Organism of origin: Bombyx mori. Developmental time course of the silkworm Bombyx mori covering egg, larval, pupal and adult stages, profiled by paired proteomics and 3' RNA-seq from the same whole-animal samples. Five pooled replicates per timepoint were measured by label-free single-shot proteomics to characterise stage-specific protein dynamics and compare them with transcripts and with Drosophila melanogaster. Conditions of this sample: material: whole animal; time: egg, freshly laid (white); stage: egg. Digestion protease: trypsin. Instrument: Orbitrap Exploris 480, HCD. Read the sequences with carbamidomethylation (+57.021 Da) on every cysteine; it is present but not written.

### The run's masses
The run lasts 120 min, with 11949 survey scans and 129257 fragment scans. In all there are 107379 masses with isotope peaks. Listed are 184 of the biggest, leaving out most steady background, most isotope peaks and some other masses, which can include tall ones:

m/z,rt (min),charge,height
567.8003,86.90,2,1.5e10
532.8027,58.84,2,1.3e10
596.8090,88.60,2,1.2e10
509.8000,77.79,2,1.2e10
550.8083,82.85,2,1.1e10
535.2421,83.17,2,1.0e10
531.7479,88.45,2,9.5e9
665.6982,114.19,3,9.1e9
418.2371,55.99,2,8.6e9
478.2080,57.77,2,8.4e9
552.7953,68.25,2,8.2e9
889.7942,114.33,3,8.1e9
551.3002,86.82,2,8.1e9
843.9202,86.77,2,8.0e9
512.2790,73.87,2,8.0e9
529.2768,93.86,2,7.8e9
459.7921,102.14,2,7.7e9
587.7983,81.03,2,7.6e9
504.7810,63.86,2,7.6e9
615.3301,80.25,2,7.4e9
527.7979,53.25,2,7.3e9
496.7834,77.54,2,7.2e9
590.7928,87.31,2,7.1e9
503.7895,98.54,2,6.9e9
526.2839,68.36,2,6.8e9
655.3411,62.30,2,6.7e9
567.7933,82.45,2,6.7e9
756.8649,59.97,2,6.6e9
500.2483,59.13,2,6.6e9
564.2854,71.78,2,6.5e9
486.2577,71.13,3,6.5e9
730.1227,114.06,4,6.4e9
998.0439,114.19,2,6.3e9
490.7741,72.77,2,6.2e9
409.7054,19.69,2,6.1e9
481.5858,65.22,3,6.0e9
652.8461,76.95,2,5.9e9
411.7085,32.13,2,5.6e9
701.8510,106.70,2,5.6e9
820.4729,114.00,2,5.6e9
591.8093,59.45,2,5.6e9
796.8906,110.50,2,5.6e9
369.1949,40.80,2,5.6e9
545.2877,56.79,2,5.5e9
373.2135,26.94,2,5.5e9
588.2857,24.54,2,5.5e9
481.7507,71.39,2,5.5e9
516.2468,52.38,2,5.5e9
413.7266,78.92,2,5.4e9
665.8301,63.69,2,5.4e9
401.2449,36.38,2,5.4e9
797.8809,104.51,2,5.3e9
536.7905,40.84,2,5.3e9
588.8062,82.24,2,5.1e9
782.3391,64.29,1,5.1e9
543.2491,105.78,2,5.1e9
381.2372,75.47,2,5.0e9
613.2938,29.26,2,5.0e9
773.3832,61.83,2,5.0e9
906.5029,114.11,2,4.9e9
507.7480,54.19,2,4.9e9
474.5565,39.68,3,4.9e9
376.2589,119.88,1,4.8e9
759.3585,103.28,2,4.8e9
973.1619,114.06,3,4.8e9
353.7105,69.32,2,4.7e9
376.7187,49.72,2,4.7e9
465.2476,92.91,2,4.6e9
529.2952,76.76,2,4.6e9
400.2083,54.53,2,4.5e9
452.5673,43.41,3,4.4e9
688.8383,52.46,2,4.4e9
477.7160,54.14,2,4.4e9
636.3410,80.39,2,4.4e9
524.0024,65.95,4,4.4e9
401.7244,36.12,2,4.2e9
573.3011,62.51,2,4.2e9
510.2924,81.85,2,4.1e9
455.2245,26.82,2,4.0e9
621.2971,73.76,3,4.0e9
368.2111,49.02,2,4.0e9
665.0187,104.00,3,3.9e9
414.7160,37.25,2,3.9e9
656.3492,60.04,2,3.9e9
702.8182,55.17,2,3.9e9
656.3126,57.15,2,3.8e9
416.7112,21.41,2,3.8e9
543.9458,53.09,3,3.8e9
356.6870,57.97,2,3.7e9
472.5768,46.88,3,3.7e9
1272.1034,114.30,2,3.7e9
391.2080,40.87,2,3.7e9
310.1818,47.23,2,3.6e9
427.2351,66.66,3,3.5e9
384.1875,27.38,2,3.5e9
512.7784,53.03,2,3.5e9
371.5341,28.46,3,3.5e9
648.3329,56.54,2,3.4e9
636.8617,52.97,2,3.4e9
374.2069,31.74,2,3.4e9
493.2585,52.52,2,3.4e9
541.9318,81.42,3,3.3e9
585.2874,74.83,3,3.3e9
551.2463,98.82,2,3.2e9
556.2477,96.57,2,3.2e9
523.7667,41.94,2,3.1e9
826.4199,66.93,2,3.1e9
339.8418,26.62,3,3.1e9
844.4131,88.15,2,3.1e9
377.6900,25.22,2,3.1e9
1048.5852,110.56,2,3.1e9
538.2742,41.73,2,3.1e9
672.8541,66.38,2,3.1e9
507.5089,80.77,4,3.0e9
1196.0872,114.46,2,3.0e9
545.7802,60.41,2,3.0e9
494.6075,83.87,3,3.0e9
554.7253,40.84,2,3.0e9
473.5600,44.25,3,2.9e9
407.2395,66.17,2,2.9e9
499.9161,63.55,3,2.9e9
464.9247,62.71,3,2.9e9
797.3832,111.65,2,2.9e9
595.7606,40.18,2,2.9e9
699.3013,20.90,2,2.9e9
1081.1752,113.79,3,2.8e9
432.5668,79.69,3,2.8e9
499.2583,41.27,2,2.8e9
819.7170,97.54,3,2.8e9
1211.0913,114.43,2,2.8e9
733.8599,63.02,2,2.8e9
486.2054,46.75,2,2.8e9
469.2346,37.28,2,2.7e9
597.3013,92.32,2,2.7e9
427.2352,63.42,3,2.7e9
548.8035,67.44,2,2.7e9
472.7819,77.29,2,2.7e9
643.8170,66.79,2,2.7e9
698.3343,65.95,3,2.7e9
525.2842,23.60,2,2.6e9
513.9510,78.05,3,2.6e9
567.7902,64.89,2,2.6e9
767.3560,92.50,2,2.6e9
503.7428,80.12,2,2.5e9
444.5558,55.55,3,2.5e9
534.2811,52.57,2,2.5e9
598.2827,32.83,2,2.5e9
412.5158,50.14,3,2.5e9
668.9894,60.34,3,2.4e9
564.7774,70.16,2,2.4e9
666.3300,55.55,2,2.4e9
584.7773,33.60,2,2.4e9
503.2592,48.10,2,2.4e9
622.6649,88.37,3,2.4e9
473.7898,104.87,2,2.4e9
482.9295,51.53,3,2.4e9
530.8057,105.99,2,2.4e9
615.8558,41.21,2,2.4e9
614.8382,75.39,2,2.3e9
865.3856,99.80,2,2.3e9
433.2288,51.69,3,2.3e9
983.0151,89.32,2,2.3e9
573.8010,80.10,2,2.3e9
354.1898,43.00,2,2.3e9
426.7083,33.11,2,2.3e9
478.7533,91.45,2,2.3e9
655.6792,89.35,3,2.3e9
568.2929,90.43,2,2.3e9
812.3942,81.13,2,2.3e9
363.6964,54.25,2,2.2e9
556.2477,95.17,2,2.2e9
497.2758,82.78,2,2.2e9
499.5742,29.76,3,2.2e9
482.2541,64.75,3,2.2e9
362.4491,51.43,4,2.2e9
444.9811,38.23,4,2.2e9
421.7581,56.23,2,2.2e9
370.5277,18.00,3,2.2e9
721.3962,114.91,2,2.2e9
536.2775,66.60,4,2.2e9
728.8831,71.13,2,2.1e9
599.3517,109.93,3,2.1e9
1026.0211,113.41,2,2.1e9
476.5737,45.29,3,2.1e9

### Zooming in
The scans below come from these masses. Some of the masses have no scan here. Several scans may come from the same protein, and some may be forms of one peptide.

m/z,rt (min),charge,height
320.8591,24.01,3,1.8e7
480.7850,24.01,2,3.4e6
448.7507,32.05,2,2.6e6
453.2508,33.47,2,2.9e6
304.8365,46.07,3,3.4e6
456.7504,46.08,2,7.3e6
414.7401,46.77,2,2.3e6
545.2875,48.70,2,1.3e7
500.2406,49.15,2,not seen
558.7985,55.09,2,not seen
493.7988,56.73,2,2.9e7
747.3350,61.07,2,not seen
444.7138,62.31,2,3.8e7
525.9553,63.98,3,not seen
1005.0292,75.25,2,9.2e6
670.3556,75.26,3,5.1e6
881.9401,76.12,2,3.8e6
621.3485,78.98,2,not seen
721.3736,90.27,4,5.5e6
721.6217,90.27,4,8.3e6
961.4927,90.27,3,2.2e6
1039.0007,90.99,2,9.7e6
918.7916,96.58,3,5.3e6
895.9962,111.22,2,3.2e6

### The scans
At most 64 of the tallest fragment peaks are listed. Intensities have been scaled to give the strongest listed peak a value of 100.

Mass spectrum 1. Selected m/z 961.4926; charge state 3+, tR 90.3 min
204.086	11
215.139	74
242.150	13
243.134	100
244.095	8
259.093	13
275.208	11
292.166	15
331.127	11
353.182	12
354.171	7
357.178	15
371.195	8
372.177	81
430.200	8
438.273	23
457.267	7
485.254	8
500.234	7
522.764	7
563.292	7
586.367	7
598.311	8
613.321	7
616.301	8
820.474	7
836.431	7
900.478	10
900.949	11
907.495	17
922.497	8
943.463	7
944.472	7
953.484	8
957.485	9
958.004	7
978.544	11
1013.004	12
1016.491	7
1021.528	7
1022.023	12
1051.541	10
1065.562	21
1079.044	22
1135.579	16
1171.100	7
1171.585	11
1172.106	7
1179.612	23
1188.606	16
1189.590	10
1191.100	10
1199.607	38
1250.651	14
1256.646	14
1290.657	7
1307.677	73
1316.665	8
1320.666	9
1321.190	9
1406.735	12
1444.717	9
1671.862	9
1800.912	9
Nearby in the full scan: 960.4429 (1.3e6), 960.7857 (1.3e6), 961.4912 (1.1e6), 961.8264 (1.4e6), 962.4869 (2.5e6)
Leading candidate: LEEIGALDQIENLQQHENEQIYKK
Estimated confidence: 99%
From: Importin subunit alpha (101747136, A0A8R1WMV6)
Labelled peaks: y2 = 275.208 | y3 = 438.273 | y7 = 922.497 | y8 = 1051.541 | y9 = 1188.606 | y10 = 1316.665 | y11 = 1444.717 | y13 = 1671.862 | y13^2 = 836.431 | y14 = 1800.912 | y14^2 = 900.949 | y15^2 = 957.485 | y16^2 = 1021.528 | y17^2 = 1079.044 | y18^2 = 1135.579 | y19^2 = 1171.100 | y20^2 = 1199.607 | y22^2 = 1320.666 | b2 = 243.134 | b3 = 372.177 | b4 = 485.254 | b6 = 613.321 | y9-NH3 = 1171.585 | y16-NH3^2 = 1013.004 | y20-NH3^2 = 1191.100 | b3-H2O = 354.171 | b10-NH3 = 1065.562 | a2 = 215.139 | a4 = 457.267 | int(QI) = 242.150 | int(DQ) = 244.095 | int(EE) = 259.093 | int(YK) = 292.166 | int(QIE-H2O) = 353.182 | int(LDQ) = 357.178 | int(QIE) = 371.195 | y16^2 isotope = 1022.023

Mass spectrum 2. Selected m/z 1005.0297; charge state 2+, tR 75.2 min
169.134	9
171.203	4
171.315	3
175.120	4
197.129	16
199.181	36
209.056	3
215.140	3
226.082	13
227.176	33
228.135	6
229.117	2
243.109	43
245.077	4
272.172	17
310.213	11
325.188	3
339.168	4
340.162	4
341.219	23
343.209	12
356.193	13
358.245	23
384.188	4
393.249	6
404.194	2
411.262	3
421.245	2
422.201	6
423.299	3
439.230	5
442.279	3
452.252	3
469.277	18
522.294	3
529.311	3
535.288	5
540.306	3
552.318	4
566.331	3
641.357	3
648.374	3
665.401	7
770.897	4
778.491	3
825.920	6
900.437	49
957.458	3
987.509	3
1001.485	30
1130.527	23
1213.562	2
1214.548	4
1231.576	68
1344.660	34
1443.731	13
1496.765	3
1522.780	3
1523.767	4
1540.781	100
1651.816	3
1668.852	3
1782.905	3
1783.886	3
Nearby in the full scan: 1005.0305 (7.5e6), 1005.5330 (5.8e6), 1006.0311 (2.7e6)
Leading candidate: IINQPVITETPCNSVAPR
Estimated confidence: 99%
From: Cuticle protein (A0A8R1WJL2)
Labelled peaks: y1 = 175.120 | y2 = 272.172 | y3 = 343.209 | y4 = 442.279 | y5 = 529.311 | y8 = 900.437 | y9 = 1001.485 | y10 = 1130.527 | y11 = 1231.576 | y12 = 1344.660 | y13 = 1443.731 | y14 = 1540.781 | y14^2 = 770.897 | y15 = 1668.852 | b2 = 227.176 | b3 = 341.219 | b4 = 469.277 | b5 = 566.331 | b6 = 665.401 | b7 = 778.491 | y11-H2O = 1213.562 | y11-NH3 = 1214.548 | y14-H2O = 1522.780 | y14-NH3 = 1523.767 | y15-NH3 = 1651.816 | y15-H2O^2 = 825.920 | b4-NH3 = 452.252 | b6-NH3 = 648.374 | a2 = 199.181 | int(PV-CO) = 169.134 | int(PV) = 197.129 | int(IT) = 215.140 | int(IN) = 228.135 | int(NQ) = 243.109 | int(PVI) = 310.213 | int(QPV) = 325.188 | int(NQP) = 340.162 | int(INQ) = 356.193 | int(PVIT) = 411.262 | int(NQPV) = 439.230 | int(PVITE) = 540.306 | int(PVITET) = 641.357

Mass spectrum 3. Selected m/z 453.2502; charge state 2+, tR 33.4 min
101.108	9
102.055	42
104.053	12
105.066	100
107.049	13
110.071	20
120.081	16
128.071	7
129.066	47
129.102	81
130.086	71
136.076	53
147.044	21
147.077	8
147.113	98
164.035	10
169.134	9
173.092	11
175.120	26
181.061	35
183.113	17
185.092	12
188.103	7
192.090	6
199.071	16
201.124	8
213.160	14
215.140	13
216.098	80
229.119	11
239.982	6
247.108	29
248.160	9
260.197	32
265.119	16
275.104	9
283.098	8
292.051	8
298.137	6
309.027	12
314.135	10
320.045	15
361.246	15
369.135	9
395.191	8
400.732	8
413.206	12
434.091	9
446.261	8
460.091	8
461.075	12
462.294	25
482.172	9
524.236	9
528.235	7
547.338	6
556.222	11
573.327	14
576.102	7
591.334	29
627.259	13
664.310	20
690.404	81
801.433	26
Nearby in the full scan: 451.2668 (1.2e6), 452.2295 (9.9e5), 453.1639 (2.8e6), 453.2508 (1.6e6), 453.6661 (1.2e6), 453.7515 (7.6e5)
Leading candidate: SQVETTLK
Estimated confidence: 99%
From: DNA primase (A0A8R2LYG4)
Labelled peaks: y1 = 147.113 | y2 = 260.197 | y3 = 361.246 | y4 = 462.294 | y5 = 591.334 | y6 = 690.404 | b2 = 216.098 | y1-H2O = 129.102 | y1-NH3 = 130.086 | y5-H2O = 573.327 | y7-NH3 = 801.433 | y7-H2O^2 = 400.732 | b2-NH3 = 199.071 | b3-NH3 = 298.137 | b5-NH3 = 528.235 | a2 = 188.103 | immonium K = 101.108 | immonium E = 102.055

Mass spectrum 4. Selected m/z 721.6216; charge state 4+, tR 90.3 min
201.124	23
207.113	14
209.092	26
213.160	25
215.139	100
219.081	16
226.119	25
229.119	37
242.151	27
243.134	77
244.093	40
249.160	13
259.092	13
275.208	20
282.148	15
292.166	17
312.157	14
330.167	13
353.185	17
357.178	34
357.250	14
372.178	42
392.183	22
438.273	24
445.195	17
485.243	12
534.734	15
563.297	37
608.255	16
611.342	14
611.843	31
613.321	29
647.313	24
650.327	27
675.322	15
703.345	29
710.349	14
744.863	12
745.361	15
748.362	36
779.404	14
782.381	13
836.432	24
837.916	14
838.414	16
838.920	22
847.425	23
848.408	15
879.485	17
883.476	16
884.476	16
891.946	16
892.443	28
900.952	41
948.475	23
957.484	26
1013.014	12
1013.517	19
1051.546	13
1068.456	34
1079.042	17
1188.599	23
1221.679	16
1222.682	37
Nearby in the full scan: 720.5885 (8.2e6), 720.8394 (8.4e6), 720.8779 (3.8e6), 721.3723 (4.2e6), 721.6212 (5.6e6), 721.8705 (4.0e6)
Leading candidate: LEEIGALDQIENLQQHENEQIYKK with an M+1 precursor
Estimated confidence: 99%
From: Importin subunit alpha (101747136, A0A8R1WMV6)
Labelled peaks: y2 = 275.208 | y3 = 438.273 | y8 = 1051.546 | y9 = 1188.599 | y12^2 = 779.404 | y13^2 = 836.432 | y14^2 = 900.952 | y15^2 = 957.484 | y17^2 = 1079.042 | b2 = 243.134 | b3 = 372.178 | b6 = 613.321 | y10-NH3^2 = 650.327 | y14-H2O^2 = 891.946 | y14-NH3^2 = 892.443 | y15-H2O^2 = 948.475 | y16-NH3^2 = 1013.014 | a2 = 215.139 | int(IGA) = 242.151 | int(LDQ) = 357.178 | y16-NH3^2 isotope = 1013.517

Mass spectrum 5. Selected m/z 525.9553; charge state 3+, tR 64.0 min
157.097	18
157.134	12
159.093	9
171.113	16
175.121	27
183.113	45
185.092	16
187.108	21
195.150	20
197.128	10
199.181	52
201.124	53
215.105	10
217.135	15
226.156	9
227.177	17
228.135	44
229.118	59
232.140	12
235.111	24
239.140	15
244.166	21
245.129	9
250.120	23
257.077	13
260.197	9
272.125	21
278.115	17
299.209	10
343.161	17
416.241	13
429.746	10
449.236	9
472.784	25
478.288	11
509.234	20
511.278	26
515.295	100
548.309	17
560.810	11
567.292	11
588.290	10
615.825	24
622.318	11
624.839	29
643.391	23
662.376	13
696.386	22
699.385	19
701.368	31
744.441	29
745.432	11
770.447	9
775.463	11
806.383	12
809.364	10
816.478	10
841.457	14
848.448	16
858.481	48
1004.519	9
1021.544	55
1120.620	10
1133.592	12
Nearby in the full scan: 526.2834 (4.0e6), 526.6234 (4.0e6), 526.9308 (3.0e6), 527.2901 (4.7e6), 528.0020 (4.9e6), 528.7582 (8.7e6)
Leading candidate: LDVGAVYNTKPSVGR
Estimated confidence: 99%
From: DNA primase (A0A8R2LYG4)
Labelled peaks: y1 = 175.121 | y2 = 232.140 | y5 = 515.295 | y6 = 643.391 | y7 = 744.441 | y8 = 858.481 | y8^2 = 429.746 | y9 = 1021.544 | y9^2 = 511.278 | y10 = 1120.620 | y10^2 = 560.810 | y12^2 = 624.839 | b2 = 229.118 | b14^2 = 701.368 | y8-NH3 = 841.457 | y9-NH3 = 1004.519 | y12-H2O^2 = 615.825 | a2 = 201.124 | int(VG) = 157.097 | int(AV) = 171.113 | int(PS) = 185.092 | int(SV) = 187.108 | int(DV) = 215.105 | int(KP) = 226.156 | int(VGA) = 228.135 | int(YN-CO) = 250.120 | int(DVG) = 272.125 | int(YN) = 278.115 | int(DVGA) = 343.161

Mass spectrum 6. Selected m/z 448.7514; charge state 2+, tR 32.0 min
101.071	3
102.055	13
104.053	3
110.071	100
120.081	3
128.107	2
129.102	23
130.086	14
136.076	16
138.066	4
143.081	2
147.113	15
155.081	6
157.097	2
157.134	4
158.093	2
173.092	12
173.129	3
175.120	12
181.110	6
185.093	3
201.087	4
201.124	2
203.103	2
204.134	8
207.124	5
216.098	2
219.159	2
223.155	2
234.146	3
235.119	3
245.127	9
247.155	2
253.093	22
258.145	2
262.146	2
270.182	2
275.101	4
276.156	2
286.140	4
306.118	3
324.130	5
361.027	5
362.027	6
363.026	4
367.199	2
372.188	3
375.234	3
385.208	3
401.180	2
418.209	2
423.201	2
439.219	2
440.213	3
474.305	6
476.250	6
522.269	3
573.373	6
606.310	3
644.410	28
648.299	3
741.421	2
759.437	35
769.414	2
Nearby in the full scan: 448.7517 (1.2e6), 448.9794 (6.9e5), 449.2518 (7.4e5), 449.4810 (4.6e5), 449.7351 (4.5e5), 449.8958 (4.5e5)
Leading candidate: HDAVVISR
Estimated confidence: 99%
From: DNA primase (A0A8R2LYG4)
Labelled peaks: y1 = 175.120 | y3 = 375.234 | y4 = 474.305 | y5 = 573.373 | y6 = 644.410 | y7 = 759.437 | b2 = 253.093 | b3 = 324.130 | b4 = 423.201 | b5 = 522.269 | y1-NH3 = 158.093 | y2-NH3 = 245.127 | y7-H2O = 741.421 | b3-H2O = 306.118 | int(IS-CO) = 173.129 | int(IS) = 201.124 | int(AVV) = 270.182 | int(DAV) = 286.140 | int(DAVV) = 385.208 | immonium H = 110.071

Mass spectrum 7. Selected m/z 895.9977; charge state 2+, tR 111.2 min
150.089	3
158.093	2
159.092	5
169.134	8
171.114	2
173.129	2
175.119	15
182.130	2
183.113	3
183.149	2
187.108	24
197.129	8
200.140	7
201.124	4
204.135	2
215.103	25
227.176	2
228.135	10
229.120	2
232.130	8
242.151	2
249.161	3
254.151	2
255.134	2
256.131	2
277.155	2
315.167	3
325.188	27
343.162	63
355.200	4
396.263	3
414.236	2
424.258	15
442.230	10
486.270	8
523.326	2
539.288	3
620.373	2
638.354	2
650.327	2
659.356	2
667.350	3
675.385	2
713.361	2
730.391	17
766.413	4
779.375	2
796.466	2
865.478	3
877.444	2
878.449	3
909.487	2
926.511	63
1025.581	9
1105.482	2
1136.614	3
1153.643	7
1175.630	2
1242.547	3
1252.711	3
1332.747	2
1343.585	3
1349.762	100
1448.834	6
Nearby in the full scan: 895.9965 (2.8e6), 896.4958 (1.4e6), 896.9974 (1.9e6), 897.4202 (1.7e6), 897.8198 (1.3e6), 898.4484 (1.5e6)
Leading candidate: DVQVPVQVPVPFPVDR
Estimated confidence: 99%
From: Putative cuticle protein CPG38 (CPG38, D0VEN3)
Labelled peaks: y1 = 175.119 | y4 = 486.270 | y6 = 730.391 | y8 = 926.511 | y9 = 1025.581 | y10 = 1153.643 | y11 = 1252.711 | y12 = 1349.762 | y12^2 = 675.385 | y13 = 1448.834 | b2 = 215.103 | b3 = 343.162 | b4 = 442.230 | b5 = 539.288 | b6 = 638.354 | b7 = 766.413 | b8 = 865.478 | y1-NH3 = 158.093 | y6-NH3 = 713.361 | y8-NH3 = 909.487 | y10-NH3 = 1136.614 | y12-NH3 = 1332.747 | a2 = 187.108 | a3 = 315.167 | a4 = 414.236 | int(VP-CO) = 169.134 | int(VP) = 197.129 | int(VQ-CO) = 200.140 | int(VQ) = 228.135 | int(QVP) = 325.188 | int(VQVP) = 424.258

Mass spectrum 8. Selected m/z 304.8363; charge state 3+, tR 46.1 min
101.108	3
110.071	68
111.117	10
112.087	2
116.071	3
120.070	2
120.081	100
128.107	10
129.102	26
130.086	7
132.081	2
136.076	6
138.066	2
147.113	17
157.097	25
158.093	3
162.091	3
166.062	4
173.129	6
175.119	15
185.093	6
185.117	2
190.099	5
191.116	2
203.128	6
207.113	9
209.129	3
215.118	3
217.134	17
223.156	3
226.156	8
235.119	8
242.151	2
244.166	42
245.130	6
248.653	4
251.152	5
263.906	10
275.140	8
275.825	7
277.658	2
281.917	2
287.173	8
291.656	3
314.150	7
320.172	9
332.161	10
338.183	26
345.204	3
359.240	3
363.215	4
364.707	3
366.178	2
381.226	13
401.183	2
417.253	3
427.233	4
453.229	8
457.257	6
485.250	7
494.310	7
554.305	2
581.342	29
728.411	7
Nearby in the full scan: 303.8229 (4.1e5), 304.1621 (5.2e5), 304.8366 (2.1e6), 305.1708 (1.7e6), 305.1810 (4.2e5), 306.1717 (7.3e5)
Leading candidate: SPFSIHPK
Estimated confidence: 99%
From: DNA primase (A0A8R2LYG4)
Labelled peaks: y1 = 147.113 | y2 = 244.166 | y3 = 381.226 | y3^2 = 191.116 | y4 = 494.310 | y5 = 581.342 | y6 = 728.411 | y6^2 = 364.707 | y7^3 = 275.825 | b2 = 185.093 | b3 = 332.161 | y1-H2O = 129.102 | y1-NH3 = 130.086 | y2-H2O = 226.156 | y3-H2O = 363.215 | b3-H2O = 314.150 | b4-H2O = 401.183 | a2 = 157.097 | int(PF-CO) = 217.134 | int(IH-CO) = 223.156 | int(HP) = 235.119 | int(PF) = 245.130 | int(IH) = 251.152 | int(SIH-H2O) = 320.172 | int(SIH) = 338.183 | int(FSIH) = 485.250 | immonium K = 101.108 | immonium H = 110.071 | immonium F = 120.081

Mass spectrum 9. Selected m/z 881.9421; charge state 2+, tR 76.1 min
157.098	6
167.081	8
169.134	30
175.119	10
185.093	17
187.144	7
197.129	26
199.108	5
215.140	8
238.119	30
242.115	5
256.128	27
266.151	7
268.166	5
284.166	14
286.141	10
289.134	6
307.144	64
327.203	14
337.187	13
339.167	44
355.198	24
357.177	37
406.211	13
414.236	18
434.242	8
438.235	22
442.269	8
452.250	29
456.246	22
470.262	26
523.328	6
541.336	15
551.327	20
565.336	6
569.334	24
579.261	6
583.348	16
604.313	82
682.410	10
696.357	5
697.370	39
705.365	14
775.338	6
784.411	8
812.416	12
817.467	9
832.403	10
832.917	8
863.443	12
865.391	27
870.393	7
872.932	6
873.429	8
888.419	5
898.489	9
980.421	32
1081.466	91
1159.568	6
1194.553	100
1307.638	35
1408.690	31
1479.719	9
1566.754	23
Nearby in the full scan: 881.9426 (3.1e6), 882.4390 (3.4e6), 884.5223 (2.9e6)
Leading candidate: VPSATIITDCTPTVCK
Estimated confidence: 99%
From: Cuticle protein (A0A8R1WJL2)
Labelled peaks: y2 = 307.144 | y3 = 406.211 | y5 = 604.313 | y6 = 705.365 | y7 = 865.391 | y8 = 980.421 | y9 = 1081.466 | y10 = 1194.553 | y11 = 1307.638 | y12 = 1408.690 | y13 = 1479.719 | y14 = 1566.754 | y15^2 = 832.403 | b2 = 197.129 | b4 = 355.198 | b5 = 456.246 | b6 = 569.334 | b7 = 682.410 | b9 = 898.489 | b11 = 1159.568 | y2-H2O = 289.134 | b3-H2O = 266.151 | b4-H2O = 337.187 | b5-H2O = 438.235 | a2 = 169.134 | a4 = 327.203 | a6 = 541.336 | parent-H2O^2 = 872.932 | parent-NH3^2 = 873.429 | int(PS-CO) = 157.098 | int(PS-H2O) = 167.081 | int(PS) = 185.093 | int(TI-CO) = 187.144 | int(TP) = 199.108 | int(TI) = 215.140 | int(PSA-H2O) = 238.119 | int(PSA) = 256.128 | int(PSAT) = 357.177 | int(PSATI) = 470.262 | int(PSATII) = 583.348

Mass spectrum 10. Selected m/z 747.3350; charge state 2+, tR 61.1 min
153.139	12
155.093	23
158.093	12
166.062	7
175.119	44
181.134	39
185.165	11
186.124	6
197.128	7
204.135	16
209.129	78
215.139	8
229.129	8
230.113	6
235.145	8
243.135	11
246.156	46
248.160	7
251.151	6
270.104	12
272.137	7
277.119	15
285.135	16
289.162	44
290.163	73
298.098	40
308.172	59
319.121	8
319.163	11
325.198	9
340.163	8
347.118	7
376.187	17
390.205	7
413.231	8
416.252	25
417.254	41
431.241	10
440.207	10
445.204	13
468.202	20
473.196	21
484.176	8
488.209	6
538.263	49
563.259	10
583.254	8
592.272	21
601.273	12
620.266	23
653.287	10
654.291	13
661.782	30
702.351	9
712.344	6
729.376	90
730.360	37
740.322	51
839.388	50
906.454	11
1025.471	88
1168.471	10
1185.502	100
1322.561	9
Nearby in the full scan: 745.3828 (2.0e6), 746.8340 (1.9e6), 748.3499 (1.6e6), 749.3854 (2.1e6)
Leading candidate: GIHCWVSDYEAR with an M+1 precursor
Estimated confidence: 99%
From: DNA primase (A0A8R2LYG4)
Labelled peaks: y1 = 175.119 | y2 = 246.156 | y4 = 538.263 | y5 = 653.287 | y6 = 740.322 | y7 = 839.388 | y8 = 1025.471 | y9 = 1185.502 | y10 = 1322.561 | y10^2 = 661.782 | b3 = 308.172 | b4 = 468.202 | y1-NH3 = 158.093 | y2-NH3 = 229.129 | y9-NH3 = 1168.471 | b3-H2O = 290.163 | a4 = 440.207 | int(IH) = 251.151 | int(HC-CO) = 270.104 | int(HC) = 298.098 | int(CW-CO) = 319.121 | int(CW) = 347.118 | int(HCW) = 484.176 | y5 isotope = 654.291

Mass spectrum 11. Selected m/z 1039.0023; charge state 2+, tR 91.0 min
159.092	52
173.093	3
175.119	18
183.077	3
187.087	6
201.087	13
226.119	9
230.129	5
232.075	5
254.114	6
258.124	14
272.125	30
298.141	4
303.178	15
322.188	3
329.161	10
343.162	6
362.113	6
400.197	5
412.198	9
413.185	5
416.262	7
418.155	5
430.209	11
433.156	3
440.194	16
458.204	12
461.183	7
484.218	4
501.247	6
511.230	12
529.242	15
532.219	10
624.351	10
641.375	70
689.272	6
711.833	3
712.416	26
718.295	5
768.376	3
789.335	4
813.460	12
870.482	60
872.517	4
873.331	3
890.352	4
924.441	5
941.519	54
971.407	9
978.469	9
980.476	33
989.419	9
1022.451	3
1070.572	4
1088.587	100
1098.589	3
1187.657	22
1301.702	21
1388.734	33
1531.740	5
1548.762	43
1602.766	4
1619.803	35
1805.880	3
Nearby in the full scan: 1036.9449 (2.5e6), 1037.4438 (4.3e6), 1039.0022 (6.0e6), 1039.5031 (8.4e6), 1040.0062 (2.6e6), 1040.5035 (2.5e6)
Leading candidate: EAAWACSNVFAGTAPQIQR
Estimated confidence: 99%
From: Importin subunit alpha (101747136, A0A8R1WMV6)
Labelled peaks: y1 = 175.119 | y2 = 303.178 | y3 = 416.262 | y5 = 641.375 | y6 = 712.416 | y7 = 813.460 | y8 = 870.482 | y9 = 941.519 | y10 = 1088.587 | y11 = 1187.657 | y12 = 1301.702 | y13 = 1388.734 | y14 = 1548.762 | y15 = 1619.803 | y16 = 1805.880 | b2 = 201.087 | b3 = 272.125 | b4 = 458.204 | b5 = 529.242 | b6 = 689.272 | b8 = 890.352 | b9 = 989.419 | y5-NH3 = 624.351 | y10-H2O = 1070.572 | y14-NH3 = 1531.740 | y15-NH3 = 1602.766 | b2-H2O = 183.077 | b3-H2O = 254.114 | b4-H2O = 440.194 | b5-H2O = 511.230 | b9-H2O = 971.407 | a2 = 173.093 | a4 = 430.209 | a5 = 501.247 | int(PQ) = 226.119 | int(AW-CO) = 230.129 | int(AC) = 232.075 | int(AW) = 258.124 | int(AAW) = 329.161 | int(CSN) = 362.113 | int(AAWA) = 400.197 | int(WAC) = 418.155 | int(CSNV) = 461.183 | immonium W = 159.092

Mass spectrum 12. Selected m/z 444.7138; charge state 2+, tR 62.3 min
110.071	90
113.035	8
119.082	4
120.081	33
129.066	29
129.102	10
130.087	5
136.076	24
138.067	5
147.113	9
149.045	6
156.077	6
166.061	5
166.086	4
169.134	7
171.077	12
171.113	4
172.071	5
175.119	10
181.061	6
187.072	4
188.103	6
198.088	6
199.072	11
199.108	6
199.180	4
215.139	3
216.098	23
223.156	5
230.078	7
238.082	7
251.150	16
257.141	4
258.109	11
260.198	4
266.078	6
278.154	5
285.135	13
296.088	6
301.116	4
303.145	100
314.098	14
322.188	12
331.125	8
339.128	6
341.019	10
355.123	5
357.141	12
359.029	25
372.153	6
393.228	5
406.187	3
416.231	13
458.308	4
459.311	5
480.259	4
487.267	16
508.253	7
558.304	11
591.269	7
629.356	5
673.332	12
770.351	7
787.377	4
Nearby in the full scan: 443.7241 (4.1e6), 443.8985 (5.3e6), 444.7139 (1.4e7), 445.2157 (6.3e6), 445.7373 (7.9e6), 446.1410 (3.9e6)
Leading candidate: TNDAAIHF
Estimated confidence: 99%
From: Importin subunit alpha (101747136, A0A8R1WMV6)
Labelled peaks: y1 = 166.086 | y2 = 303.145 | y3 = 416.231 | y4 = 487.267 | y5 = 558.304 | y6 = 673.332 | y7 = 787.377 | b2 = 216.098 | b3 = 331.125 | y2-H2O = 285.135 | y7-NH3 = 770.351 | b2-H2O = 198.088 | b2-NH3 = 199.072 | b3-NH3 = 314.098 | a2 = 188.103 | int(DA) = 187.072 | int(IH-CO) = 223.156 | int(ND) = 230.078 | int(IH) = 251.150 | int(DAA) = 258.109 | int(NDA) = 301.116 | int(AIH) = 322.188 | int(NDAA) = 372.153 | int(AAIH) = 393.228 | immonium H = 110.071 | immonium F = 120.081

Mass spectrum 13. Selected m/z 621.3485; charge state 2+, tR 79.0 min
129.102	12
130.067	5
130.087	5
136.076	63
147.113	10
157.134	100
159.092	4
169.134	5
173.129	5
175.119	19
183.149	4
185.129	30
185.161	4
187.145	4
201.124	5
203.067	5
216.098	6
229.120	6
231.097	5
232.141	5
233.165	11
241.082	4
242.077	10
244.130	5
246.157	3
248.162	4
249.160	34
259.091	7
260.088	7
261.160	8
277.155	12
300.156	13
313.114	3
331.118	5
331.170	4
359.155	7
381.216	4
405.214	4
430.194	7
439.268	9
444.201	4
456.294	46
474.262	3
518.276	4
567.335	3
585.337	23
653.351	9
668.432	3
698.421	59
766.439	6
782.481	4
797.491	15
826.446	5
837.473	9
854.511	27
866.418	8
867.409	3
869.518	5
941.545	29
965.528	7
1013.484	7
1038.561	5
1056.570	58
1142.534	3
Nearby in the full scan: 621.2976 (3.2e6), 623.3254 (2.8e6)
Leading candidate: AIDSGVLEPIAR with an M+1 precursor
Estimated confidence: 99%
From: Importin subunit alpha (101747136, A0A8R1WMV6)
Labelled peaks: y1 = 175.119 | y2 = 246.157 | y4 = 456.294 | y5 = 585.337 | y6 = 698.421 | y7 = 797.491 | y8 = 854.511 | y9 = 941.545 | y10 = 1056.570 | b2 = 185.129 | b3 = 300.156 | y4-NH3 = 439.268 | y10-H2O = 1038.561 | a2 = 157.134 | int(ID-CO) = 201.124 | int(DS) = 203.067 | int(ID) = 229.120 | int(DSG-H2O) = 242.077 | int(SGV) = 244.130 | int(DSG) = 260.088 | int(DSGV) = 359.155

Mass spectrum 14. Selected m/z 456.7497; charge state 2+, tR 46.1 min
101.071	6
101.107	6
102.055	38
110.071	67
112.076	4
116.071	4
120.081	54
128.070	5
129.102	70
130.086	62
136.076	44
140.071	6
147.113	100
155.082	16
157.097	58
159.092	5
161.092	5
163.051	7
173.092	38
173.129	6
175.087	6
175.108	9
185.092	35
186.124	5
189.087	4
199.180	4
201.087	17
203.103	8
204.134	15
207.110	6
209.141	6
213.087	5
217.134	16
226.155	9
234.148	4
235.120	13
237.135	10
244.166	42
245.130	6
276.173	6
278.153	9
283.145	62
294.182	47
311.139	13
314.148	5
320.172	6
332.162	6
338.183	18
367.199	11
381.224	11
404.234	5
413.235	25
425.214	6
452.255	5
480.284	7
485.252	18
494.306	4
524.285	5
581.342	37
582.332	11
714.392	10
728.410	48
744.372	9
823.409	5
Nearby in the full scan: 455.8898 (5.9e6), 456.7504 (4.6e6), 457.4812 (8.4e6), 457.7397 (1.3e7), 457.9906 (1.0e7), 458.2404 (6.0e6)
The same neutral mass as scan 8, at another charge and at about the same time. Recurring here: that scan's b2, b3, y1, y2, y3, y4, y5 and y6.
Leading candidate: SPFSIHPK
Estimated confidence: 99%
From: DNA primase (A0A8R2LYG4)
Labelled peaks: y1 = 147.113 | y2 = 244.166 | y3 = 381.224 | y4 = 494.306 | y5 = 581.342 | y6 = 728.410 | y7^2 = 413.235 | b2 = 185.092 | b3 = 332.162 | y1-H2O = 129.102 | y1-NH3 = 130.086 | y2-H2O = 226.155 | y7-H2O^2 = 404.234 | b3-H2O = 314.148 | a2 = 157.097 | int(PF-CO) = 217.134 | int(HP) = 235.120 | int(PF) = 245.130 | int(SIH-H2O) = 320.172 | int(SIH) = 338.183 | int(FSIH) = 485.252 | immonium K = 101.107 | immonium H = 110.071 | immonium F = 120.081

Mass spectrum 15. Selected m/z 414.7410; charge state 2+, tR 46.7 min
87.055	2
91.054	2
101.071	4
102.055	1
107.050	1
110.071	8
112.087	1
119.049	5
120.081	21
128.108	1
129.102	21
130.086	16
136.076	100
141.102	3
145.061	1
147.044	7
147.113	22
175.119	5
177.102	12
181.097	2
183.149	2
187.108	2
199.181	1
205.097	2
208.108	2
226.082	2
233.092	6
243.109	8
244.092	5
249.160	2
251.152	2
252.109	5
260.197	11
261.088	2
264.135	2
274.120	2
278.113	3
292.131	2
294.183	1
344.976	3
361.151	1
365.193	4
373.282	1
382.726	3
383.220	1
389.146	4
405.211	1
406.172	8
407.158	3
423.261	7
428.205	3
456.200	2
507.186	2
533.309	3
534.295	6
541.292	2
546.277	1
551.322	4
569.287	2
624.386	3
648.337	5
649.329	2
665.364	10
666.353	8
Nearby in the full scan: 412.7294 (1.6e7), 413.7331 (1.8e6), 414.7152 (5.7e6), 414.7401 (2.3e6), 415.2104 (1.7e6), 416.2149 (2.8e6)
Leading candidate: GFNHLLK
Estimated confidence: 95%
From: DNA primase (A0A8R2LYG4)
Labelled peaks: y1 = 147.113 | y2 = 260.197 | y3 = 373.282 | y5 = 624.386 | b2 = 205.097 | b4 = 456.200 | b5 = 569.287 | y1-H2O = 129.102 | y1-NH3 = 130.086 | a2 = 177.102 | a4 = 428.205 | a5 = 541.292 | int(NHL) = 365.193 | immonium N = 87.055 | immonium H = 110.071 | immonium F = 120.081

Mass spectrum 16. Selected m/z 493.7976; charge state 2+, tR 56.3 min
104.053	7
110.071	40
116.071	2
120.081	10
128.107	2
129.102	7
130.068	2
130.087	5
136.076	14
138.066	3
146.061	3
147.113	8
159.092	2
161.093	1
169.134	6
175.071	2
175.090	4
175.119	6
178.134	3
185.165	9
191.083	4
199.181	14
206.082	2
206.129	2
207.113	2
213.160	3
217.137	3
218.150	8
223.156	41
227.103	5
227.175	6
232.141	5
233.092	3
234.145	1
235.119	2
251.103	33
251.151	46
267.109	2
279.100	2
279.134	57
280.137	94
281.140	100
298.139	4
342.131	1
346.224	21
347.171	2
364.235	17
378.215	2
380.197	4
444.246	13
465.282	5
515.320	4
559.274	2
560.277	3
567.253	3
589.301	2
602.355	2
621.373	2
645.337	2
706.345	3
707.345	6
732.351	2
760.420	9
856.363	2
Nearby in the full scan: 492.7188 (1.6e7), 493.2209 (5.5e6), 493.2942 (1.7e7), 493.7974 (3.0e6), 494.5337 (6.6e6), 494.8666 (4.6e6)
Leading candidate: LLSASPALSK
Estimated confidence: 90%
From: Importin subunit alpha (101747136, A0A8R1WMV6)
Labelled peaks: y1 = 147.113 | y2 = 234.145 | y5 = 515.320 | y6 = 602.355 | y8 = 760.420 | b2 = 227.175 | y1-H2O = 129.102 | y1-NH3 = 130.087 | a2 = 199.181

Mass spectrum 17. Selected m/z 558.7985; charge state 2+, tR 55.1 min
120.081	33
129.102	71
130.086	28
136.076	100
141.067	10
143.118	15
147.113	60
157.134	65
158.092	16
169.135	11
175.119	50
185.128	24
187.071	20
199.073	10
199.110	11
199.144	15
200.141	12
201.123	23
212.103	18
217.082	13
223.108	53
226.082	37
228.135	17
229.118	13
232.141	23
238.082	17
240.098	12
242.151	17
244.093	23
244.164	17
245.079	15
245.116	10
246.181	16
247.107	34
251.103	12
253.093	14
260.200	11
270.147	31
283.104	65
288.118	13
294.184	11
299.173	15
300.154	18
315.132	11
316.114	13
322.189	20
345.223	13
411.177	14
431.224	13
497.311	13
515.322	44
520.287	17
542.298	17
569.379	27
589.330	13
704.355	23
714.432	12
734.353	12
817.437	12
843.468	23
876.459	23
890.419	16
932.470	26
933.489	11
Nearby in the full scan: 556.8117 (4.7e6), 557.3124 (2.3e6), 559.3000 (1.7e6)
Leading candidate: ALDIDTNQVK
Estimated confidence: 95%
From: E3 ubiquitin-protein ligase CHIP (101746780, W0SPF2)
Labelled peaks: y1 = 147.113 | y2 = 246.181 | y5 = 589.330 | y6 = 704.355 | y7 = 817.437 | y8 = 932.470 | b2 = 185.128 | b3 = 300.154 | y1-H2O = 129.102 | y1-NH3 = 130.086 | a2 = 157.134

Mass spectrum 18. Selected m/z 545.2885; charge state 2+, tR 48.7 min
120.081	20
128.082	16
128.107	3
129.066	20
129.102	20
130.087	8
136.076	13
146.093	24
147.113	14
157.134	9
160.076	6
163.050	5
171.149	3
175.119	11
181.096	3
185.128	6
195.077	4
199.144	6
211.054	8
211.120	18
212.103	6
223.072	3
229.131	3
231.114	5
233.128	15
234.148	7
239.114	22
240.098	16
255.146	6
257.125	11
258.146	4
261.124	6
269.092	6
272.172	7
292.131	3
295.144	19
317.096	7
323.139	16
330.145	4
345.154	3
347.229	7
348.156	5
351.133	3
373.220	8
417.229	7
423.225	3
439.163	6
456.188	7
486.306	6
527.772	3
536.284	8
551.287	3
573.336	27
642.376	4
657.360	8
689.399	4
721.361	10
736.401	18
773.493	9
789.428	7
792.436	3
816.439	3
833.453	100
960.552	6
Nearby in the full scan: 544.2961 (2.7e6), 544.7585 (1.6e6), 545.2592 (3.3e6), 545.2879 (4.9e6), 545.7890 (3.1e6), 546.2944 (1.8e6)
Leading candidate: QQPYSITPR
Estimated confidence: 99%
From: Cuticle protein (A0A8R1WJL2)
Labelled peaks: y1 = 175.119 | y2 = 272.172 | y3 = 373.220 | y4 = 486.306 | y5 = 573.336 | y6 = 736.401 | y7 = 833.453 | y7^2 = 417.229 | b2 = 257.125 | y2-NH3 = 255.146 | b2-H2O = 239.114 | b2-NH3 = 240.098 | a2 = 229.131 | parent-H2O^2 = 536.284 | int(PY-CO) = 233.128 | int(PY) = 261.124 | int(PYS-H2O) = 330.145 | int(PYS) = 348.156 | immonium Y = 136.076

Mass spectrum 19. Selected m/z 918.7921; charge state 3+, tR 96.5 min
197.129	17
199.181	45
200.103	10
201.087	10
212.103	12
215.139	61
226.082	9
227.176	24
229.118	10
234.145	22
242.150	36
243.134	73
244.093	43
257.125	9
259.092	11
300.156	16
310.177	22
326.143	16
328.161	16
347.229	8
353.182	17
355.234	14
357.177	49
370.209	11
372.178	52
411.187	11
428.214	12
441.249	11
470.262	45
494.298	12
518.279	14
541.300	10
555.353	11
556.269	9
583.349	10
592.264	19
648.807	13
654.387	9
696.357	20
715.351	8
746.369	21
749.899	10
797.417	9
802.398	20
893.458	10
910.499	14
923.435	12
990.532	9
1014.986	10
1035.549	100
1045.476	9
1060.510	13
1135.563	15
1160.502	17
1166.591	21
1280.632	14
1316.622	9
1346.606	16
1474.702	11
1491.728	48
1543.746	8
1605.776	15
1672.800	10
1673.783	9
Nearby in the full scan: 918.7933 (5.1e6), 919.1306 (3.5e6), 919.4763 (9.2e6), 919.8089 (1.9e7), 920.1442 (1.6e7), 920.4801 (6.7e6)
Compared with scan 1, the neutral mass is about 128.10 Da lighter. The peaks in common include that scan's b2 and b3. Moved by the same mass: scan 1's y3 to 310.177 (y2 here), y8 to 923.435 (y7 here), y9 to 1060.510 (y8 here), y11 to 1316.622 (y10 here), y13 to 1543.746 (y12 here).
Leading candidate: LEEIGALDQIENLQQHENEQIYK
Estimated confidence: 99%
From: Importin subunit alpha (101747136, A0A8R1WMV6)
Labelled peaks: y2 = 310.177 | y7 = 923.435 | y8 = 1060.510 | y10 = 1316.622 | y11^2 = 715.351 | y12 = 1543.746 | y13 = 1672.800 | y14^2 = 893.458 | y16^2 = 1014.986 | y19^2 = 1135.563 | b2 = 243.134 | b3 = 372.178 | a2 = 215.139 | int(IGA) = 242.150 | int(IGAL) = 355.234 | int(LDQ) = 357.177 | int(LQQ) = 370.209 | int(ALDQ) = 428.214 | int(LDQI) = 470.262
Probably mixed in: AEVYSHVHMELISVDQDSGAEWPR, charge 3, m/z 919.10; its peaks: b2 = 201.087 | b3 = 300.156 | y9 = 1045.476 | y10 = 1160.502 | y12 = 1346.606

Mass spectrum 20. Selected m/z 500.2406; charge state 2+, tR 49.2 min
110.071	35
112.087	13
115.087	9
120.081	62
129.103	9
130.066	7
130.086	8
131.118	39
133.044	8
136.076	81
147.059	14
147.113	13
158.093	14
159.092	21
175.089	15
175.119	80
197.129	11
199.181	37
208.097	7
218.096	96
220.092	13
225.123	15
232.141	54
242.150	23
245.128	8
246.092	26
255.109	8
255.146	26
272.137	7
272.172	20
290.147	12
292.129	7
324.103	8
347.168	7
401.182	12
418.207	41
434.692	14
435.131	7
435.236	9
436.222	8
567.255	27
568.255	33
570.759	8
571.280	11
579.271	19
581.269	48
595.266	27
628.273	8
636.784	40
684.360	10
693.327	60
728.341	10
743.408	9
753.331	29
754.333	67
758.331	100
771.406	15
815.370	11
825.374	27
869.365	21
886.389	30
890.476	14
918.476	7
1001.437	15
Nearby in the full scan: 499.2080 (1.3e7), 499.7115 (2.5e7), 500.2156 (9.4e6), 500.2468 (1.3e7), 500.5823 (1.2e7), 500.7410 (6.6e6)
Leading candidate: IQYCYPR
Estimated confidence: 99%
From: DNA primase (A0A8R2LYG4)
Labelled peaks: y1 = 175.119 | y2 = 272.172 | y3 = 435.236 | y4 = 595.266 | y5 = 758.331 | y6 = 886.389 | b2 = 242.150 | y1-NH3 = 158.093 | y2-NH3 = 255.146 | y3-NH3 = 418.207 | y6-NH3 = 869.365 | b2-NH3 = 225.123 | immonium R-NH3 = 112.087 | immonium C(cam) = 133.044 | immonium Y = 136.076

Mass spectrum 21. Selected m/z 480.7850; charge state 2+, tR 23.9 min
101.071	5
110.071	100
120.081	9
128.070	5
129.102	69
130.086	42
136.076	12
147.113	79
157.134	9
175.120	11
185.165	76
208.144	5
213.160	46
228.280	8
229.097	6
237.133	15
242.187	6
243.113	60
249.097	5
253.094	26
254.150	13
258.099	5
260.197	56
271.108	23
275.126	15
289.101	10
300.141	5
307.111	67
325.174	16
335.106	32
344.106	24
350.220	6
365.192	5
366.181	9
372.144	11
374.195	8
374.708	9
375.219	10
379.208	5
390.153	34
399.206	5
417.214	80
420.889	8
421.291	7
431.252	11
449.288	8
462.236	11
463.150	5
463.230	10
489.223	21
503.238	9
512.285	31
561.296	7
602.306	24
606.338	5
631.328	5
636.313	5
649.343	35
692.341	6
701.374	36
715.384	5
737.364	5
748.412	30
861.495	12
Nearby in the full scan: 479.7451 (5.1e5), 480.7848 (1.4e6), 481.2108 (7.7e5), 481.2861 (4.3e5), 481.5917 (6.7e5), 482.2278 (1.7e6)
Leading candidate: VLVHHDIK
Estimated confidence: 99%
From: Importin subunit alpha (101747136, A0A8R1WMV6)
Labelled peaks: y1 = 147.113 | y2 = 260.197 | y4 = 512.285 | y5 = 649.343 | y5^2 = 325.174 | y6 = 748.412 | y6^2 = 374.708 | y7 = 861.495 | y7^2 = 431.252 | b2 = 213.160 | b4 = 449.288 | b6 = 701.374 | y1-H2O = 129.102 | y1-NH3 = 130.086 | y2-H2O = 242.187 | y5-H2O = 631.328 | a2 = 185.165 | a4 = 421.291 | int(VH) = 237.133 | int(HD) = 253.094 | int(HH) = 275.126 | int(LVH) = 350.220 | int(VHH) = 374.195 | int(HHD) = 390.153 | int(VHHD) = 489.223 | int(HHDI) = 503.238 | immonium H = 110.071

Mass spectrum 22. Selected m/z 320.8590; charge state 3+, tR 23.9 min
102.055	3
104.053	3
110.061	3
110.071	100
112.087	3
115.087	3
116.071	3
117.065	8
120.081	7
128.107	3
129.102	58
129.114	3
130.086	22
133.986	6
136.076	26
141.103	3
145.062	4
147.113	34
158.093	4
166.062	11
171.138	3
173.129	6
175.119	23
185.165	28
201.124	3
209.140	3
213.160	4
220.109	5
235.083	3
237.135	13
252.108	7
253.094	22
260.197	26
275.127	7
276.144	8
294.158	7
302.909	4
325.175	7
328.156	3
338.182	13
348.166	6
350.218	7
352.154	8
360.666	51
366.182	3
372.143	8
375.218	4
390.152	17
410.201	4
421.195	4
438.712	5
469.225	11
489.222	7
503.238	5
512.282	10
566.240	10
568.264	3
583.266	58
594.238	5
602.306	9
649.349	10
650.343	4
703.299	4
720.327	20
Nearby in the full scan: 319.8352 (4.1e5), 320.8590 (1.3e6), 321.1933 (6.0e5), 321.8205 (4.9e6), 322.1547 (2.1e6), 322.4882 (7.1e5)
Same neutral mass as scan 21, in a different charge state and at about the same time. Shared peaks include scan 21's b2, y1, y2, y4, y5 and y5^2.
Leading candidate: VLVHHDIK
Estimated confidence: 99%
From: Importin subunit alpha (101747136, A0A8R1WMV6)
Labelled peaks: y1 = 147.113 | y2 = 260.197 | y3 = 375.218 | y4 = 512.282 | y5 = 649.349 | y5^2 = 325.175 | b2 = 213.160 | y1-H2O = 129.102 | y1-NH3 = 130.086 | a2 = 185.165 | int(LVH) = 350.218 | int(HHD) = 390.152 | int(VHHD) = 489.222 | int(HHDI) = 503.238 | immonium H = 110.071

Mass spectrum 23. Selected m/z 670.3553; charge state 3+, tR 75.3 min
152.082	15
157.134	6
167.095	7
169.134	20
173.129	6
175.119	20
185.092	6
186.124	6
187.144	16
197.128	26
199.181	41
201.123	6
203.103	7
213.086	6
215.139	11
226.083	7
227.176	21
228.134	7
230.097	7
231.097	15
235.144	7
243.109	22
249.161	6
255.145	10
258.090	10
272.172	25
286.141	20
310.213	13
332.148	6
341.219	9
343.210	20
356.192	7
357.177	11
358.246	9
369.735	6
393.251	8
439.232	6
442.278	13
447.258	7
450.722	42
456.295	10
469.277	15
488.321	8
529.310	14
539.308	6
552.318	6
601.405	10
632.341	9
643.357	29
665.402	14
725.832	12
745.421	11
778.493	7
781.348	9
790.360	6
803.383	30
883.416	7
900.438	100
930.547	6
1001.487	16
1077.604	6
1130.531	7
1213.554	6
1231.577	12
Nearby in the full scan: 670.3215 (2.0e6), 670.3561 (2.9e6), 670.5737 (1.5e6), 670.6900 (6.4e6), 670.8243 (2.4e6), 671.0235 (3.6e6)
The same neutral mass as scan 2, at another charge and at about the same time. The peaks in common include scan 2's y2, y3, y4, y5, y8, y9, y10 and y11.
Leading candidate: IINQPVITETPCNSVAPR
Estimated confidence: 99%
From: Cuticle protein (A0A8R1WJL2)
Labelled peaks: y1 = 175.119 | y2 = 272.172 | y3 = 343.210 | y4 = 442.278 | y5 = 529.310 | y6 = 643.357 | y7 = 803.383 | y8 = 900.438 | y8^2 = 450.722 | y9 = 1001.487 | y10 = 1130.531 | y11 = 1231.577 | b2 = 227.176 | b3 = 341.219 | b4 = 469.277 | b6 = 665.402 | y2-NH3 = 255.145 | y8-NH3 = 883.416 | a2 = 199.181 | int(PV-CO) = 169.134 | int(IT-CO) = 187.144 | int(PV) = 197.128 | int(TE-CO) = 203.103 | int(TE-H2O) = 213.086 | int(IT) = 215.139 | int(IN) = 228.134 | int(PC-CO) = 230.097 | int(TE) = 231.097 | int(NQ) = 243.109 | int(PC) = 258.090 | int(PVI) = 310.213 | int(TET) = 332.148 | int(INQ) = 356.192 | int(NQPV) = 439.232

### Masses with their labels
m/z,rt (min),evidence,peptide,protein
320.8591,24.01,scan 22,VLVHHDIK,Importin subunit alpha (A0A8R1WMV6)
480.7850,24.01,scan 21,VLVHHDIK,Importin subunit alpha (A0A8R1WMV6)
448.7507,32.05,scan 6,HDAVVISR,DNA primase (A0A8R2LYG4)
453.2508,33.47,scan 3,SQVETTLK,DNA primase (A0A8R2LYG4)
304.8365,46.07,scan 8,SPFSIHPK,DNA primase (A0A8R2LYG4)
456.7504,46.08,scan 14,SPFSIHPK,DNA primase (A0A8R2LYG4)
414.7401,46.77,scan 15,GFNHLLK,DNA primase (A0A8R2LYG4)
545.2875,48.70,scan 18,QQPYSITPR,Cuticle protein (A0A8R1WJL2)
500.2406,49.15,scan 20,IQYCYPR,DNA primase (A0A8R2LYG4)
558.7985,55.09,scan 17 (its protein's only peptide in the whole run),ALDIDTNQVK,E3 ubiquitin-protein ligase CHIP (W0SPF2) (rests on one peptide)
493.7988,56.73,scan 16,LLSASPALSK,Importin subunit alpha (A0A8R1WMV6)
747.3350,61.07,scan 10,GIHCWVSDYEAR with an M+1 precursor,DNA primase (A0A8R2LYG4)
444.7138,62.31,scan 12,TNDAAIHF,Importin subunit alpha (A0A8R1WMV6)
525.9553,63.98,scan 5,LDVGAVYNTKPSVGR,DNA primase (A0A8R2LYG4)
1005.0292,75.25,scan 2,IINQPVITETPCNSVAPR,Cuticle protein (A0A8R1WJL2)
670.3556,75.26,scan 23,IINQPVITETPCNSVAPR,Cuticle protein (A0A8R1WJL2)
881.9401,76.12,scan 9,VPSATIITDCTPTVCK,Cuticle protein (A0A8R1WJL2)
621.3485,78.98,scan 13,AIDSGVLEPIAR with an M+1 precursor,Importin subunit alpha (A0A8R1WMV6)
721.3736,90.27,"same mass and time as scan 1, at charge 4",LEEIGALDQIENLQQHENEQIYKK,Importin subunit alpha (A0A8R1WMV6)
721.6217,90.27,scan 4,LEEIGALDQIENLQQHENEQIYKK with an M+1 precursor,Importin subunit alpha (A0A8R1WMV6)
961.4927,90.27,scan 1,LEEIGALDQIENLQQHENEQIYKK,Importin subunit alpha (A0A8R1WMV6)
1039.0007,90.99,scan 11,EAAWACSNVFAGTAPQIQR,Importin subunit alpha (A0A8R1WMV6)
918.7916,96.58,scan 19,LEEIGALDQIENLQQHENEQIYK,Importin subunit alpha (A0A8R1WMV6)
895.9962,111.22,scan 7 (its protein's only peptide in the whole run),DVQVPVQVPVPFPVDR,CPG38 (rests on one peptide)

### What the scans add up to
- Scans 1, 4, 11, 12, 13, 16, 19, 21 and 22: 7 peptides of Importin subunit alpha (101747136, A0A8R1WMV6). These scans cover residues 324-372, 444-467 and 497-504 of its 504 residues.
- Scans 2, 9, 18 and 23: 3 peptides of Cuticle protein (A0A8R1WJL2). These scans cover residues 25-33 and 92-125 of its 223 residues.
- Scans 3, 5, 6, 8, 10, 14, 15 and 20: 7 peptides of DNA primase (A0A8R2LYG4). These scans cover residues 78-100, 160-171, 249-256, 296-302 and 310-324 of its 398 residues.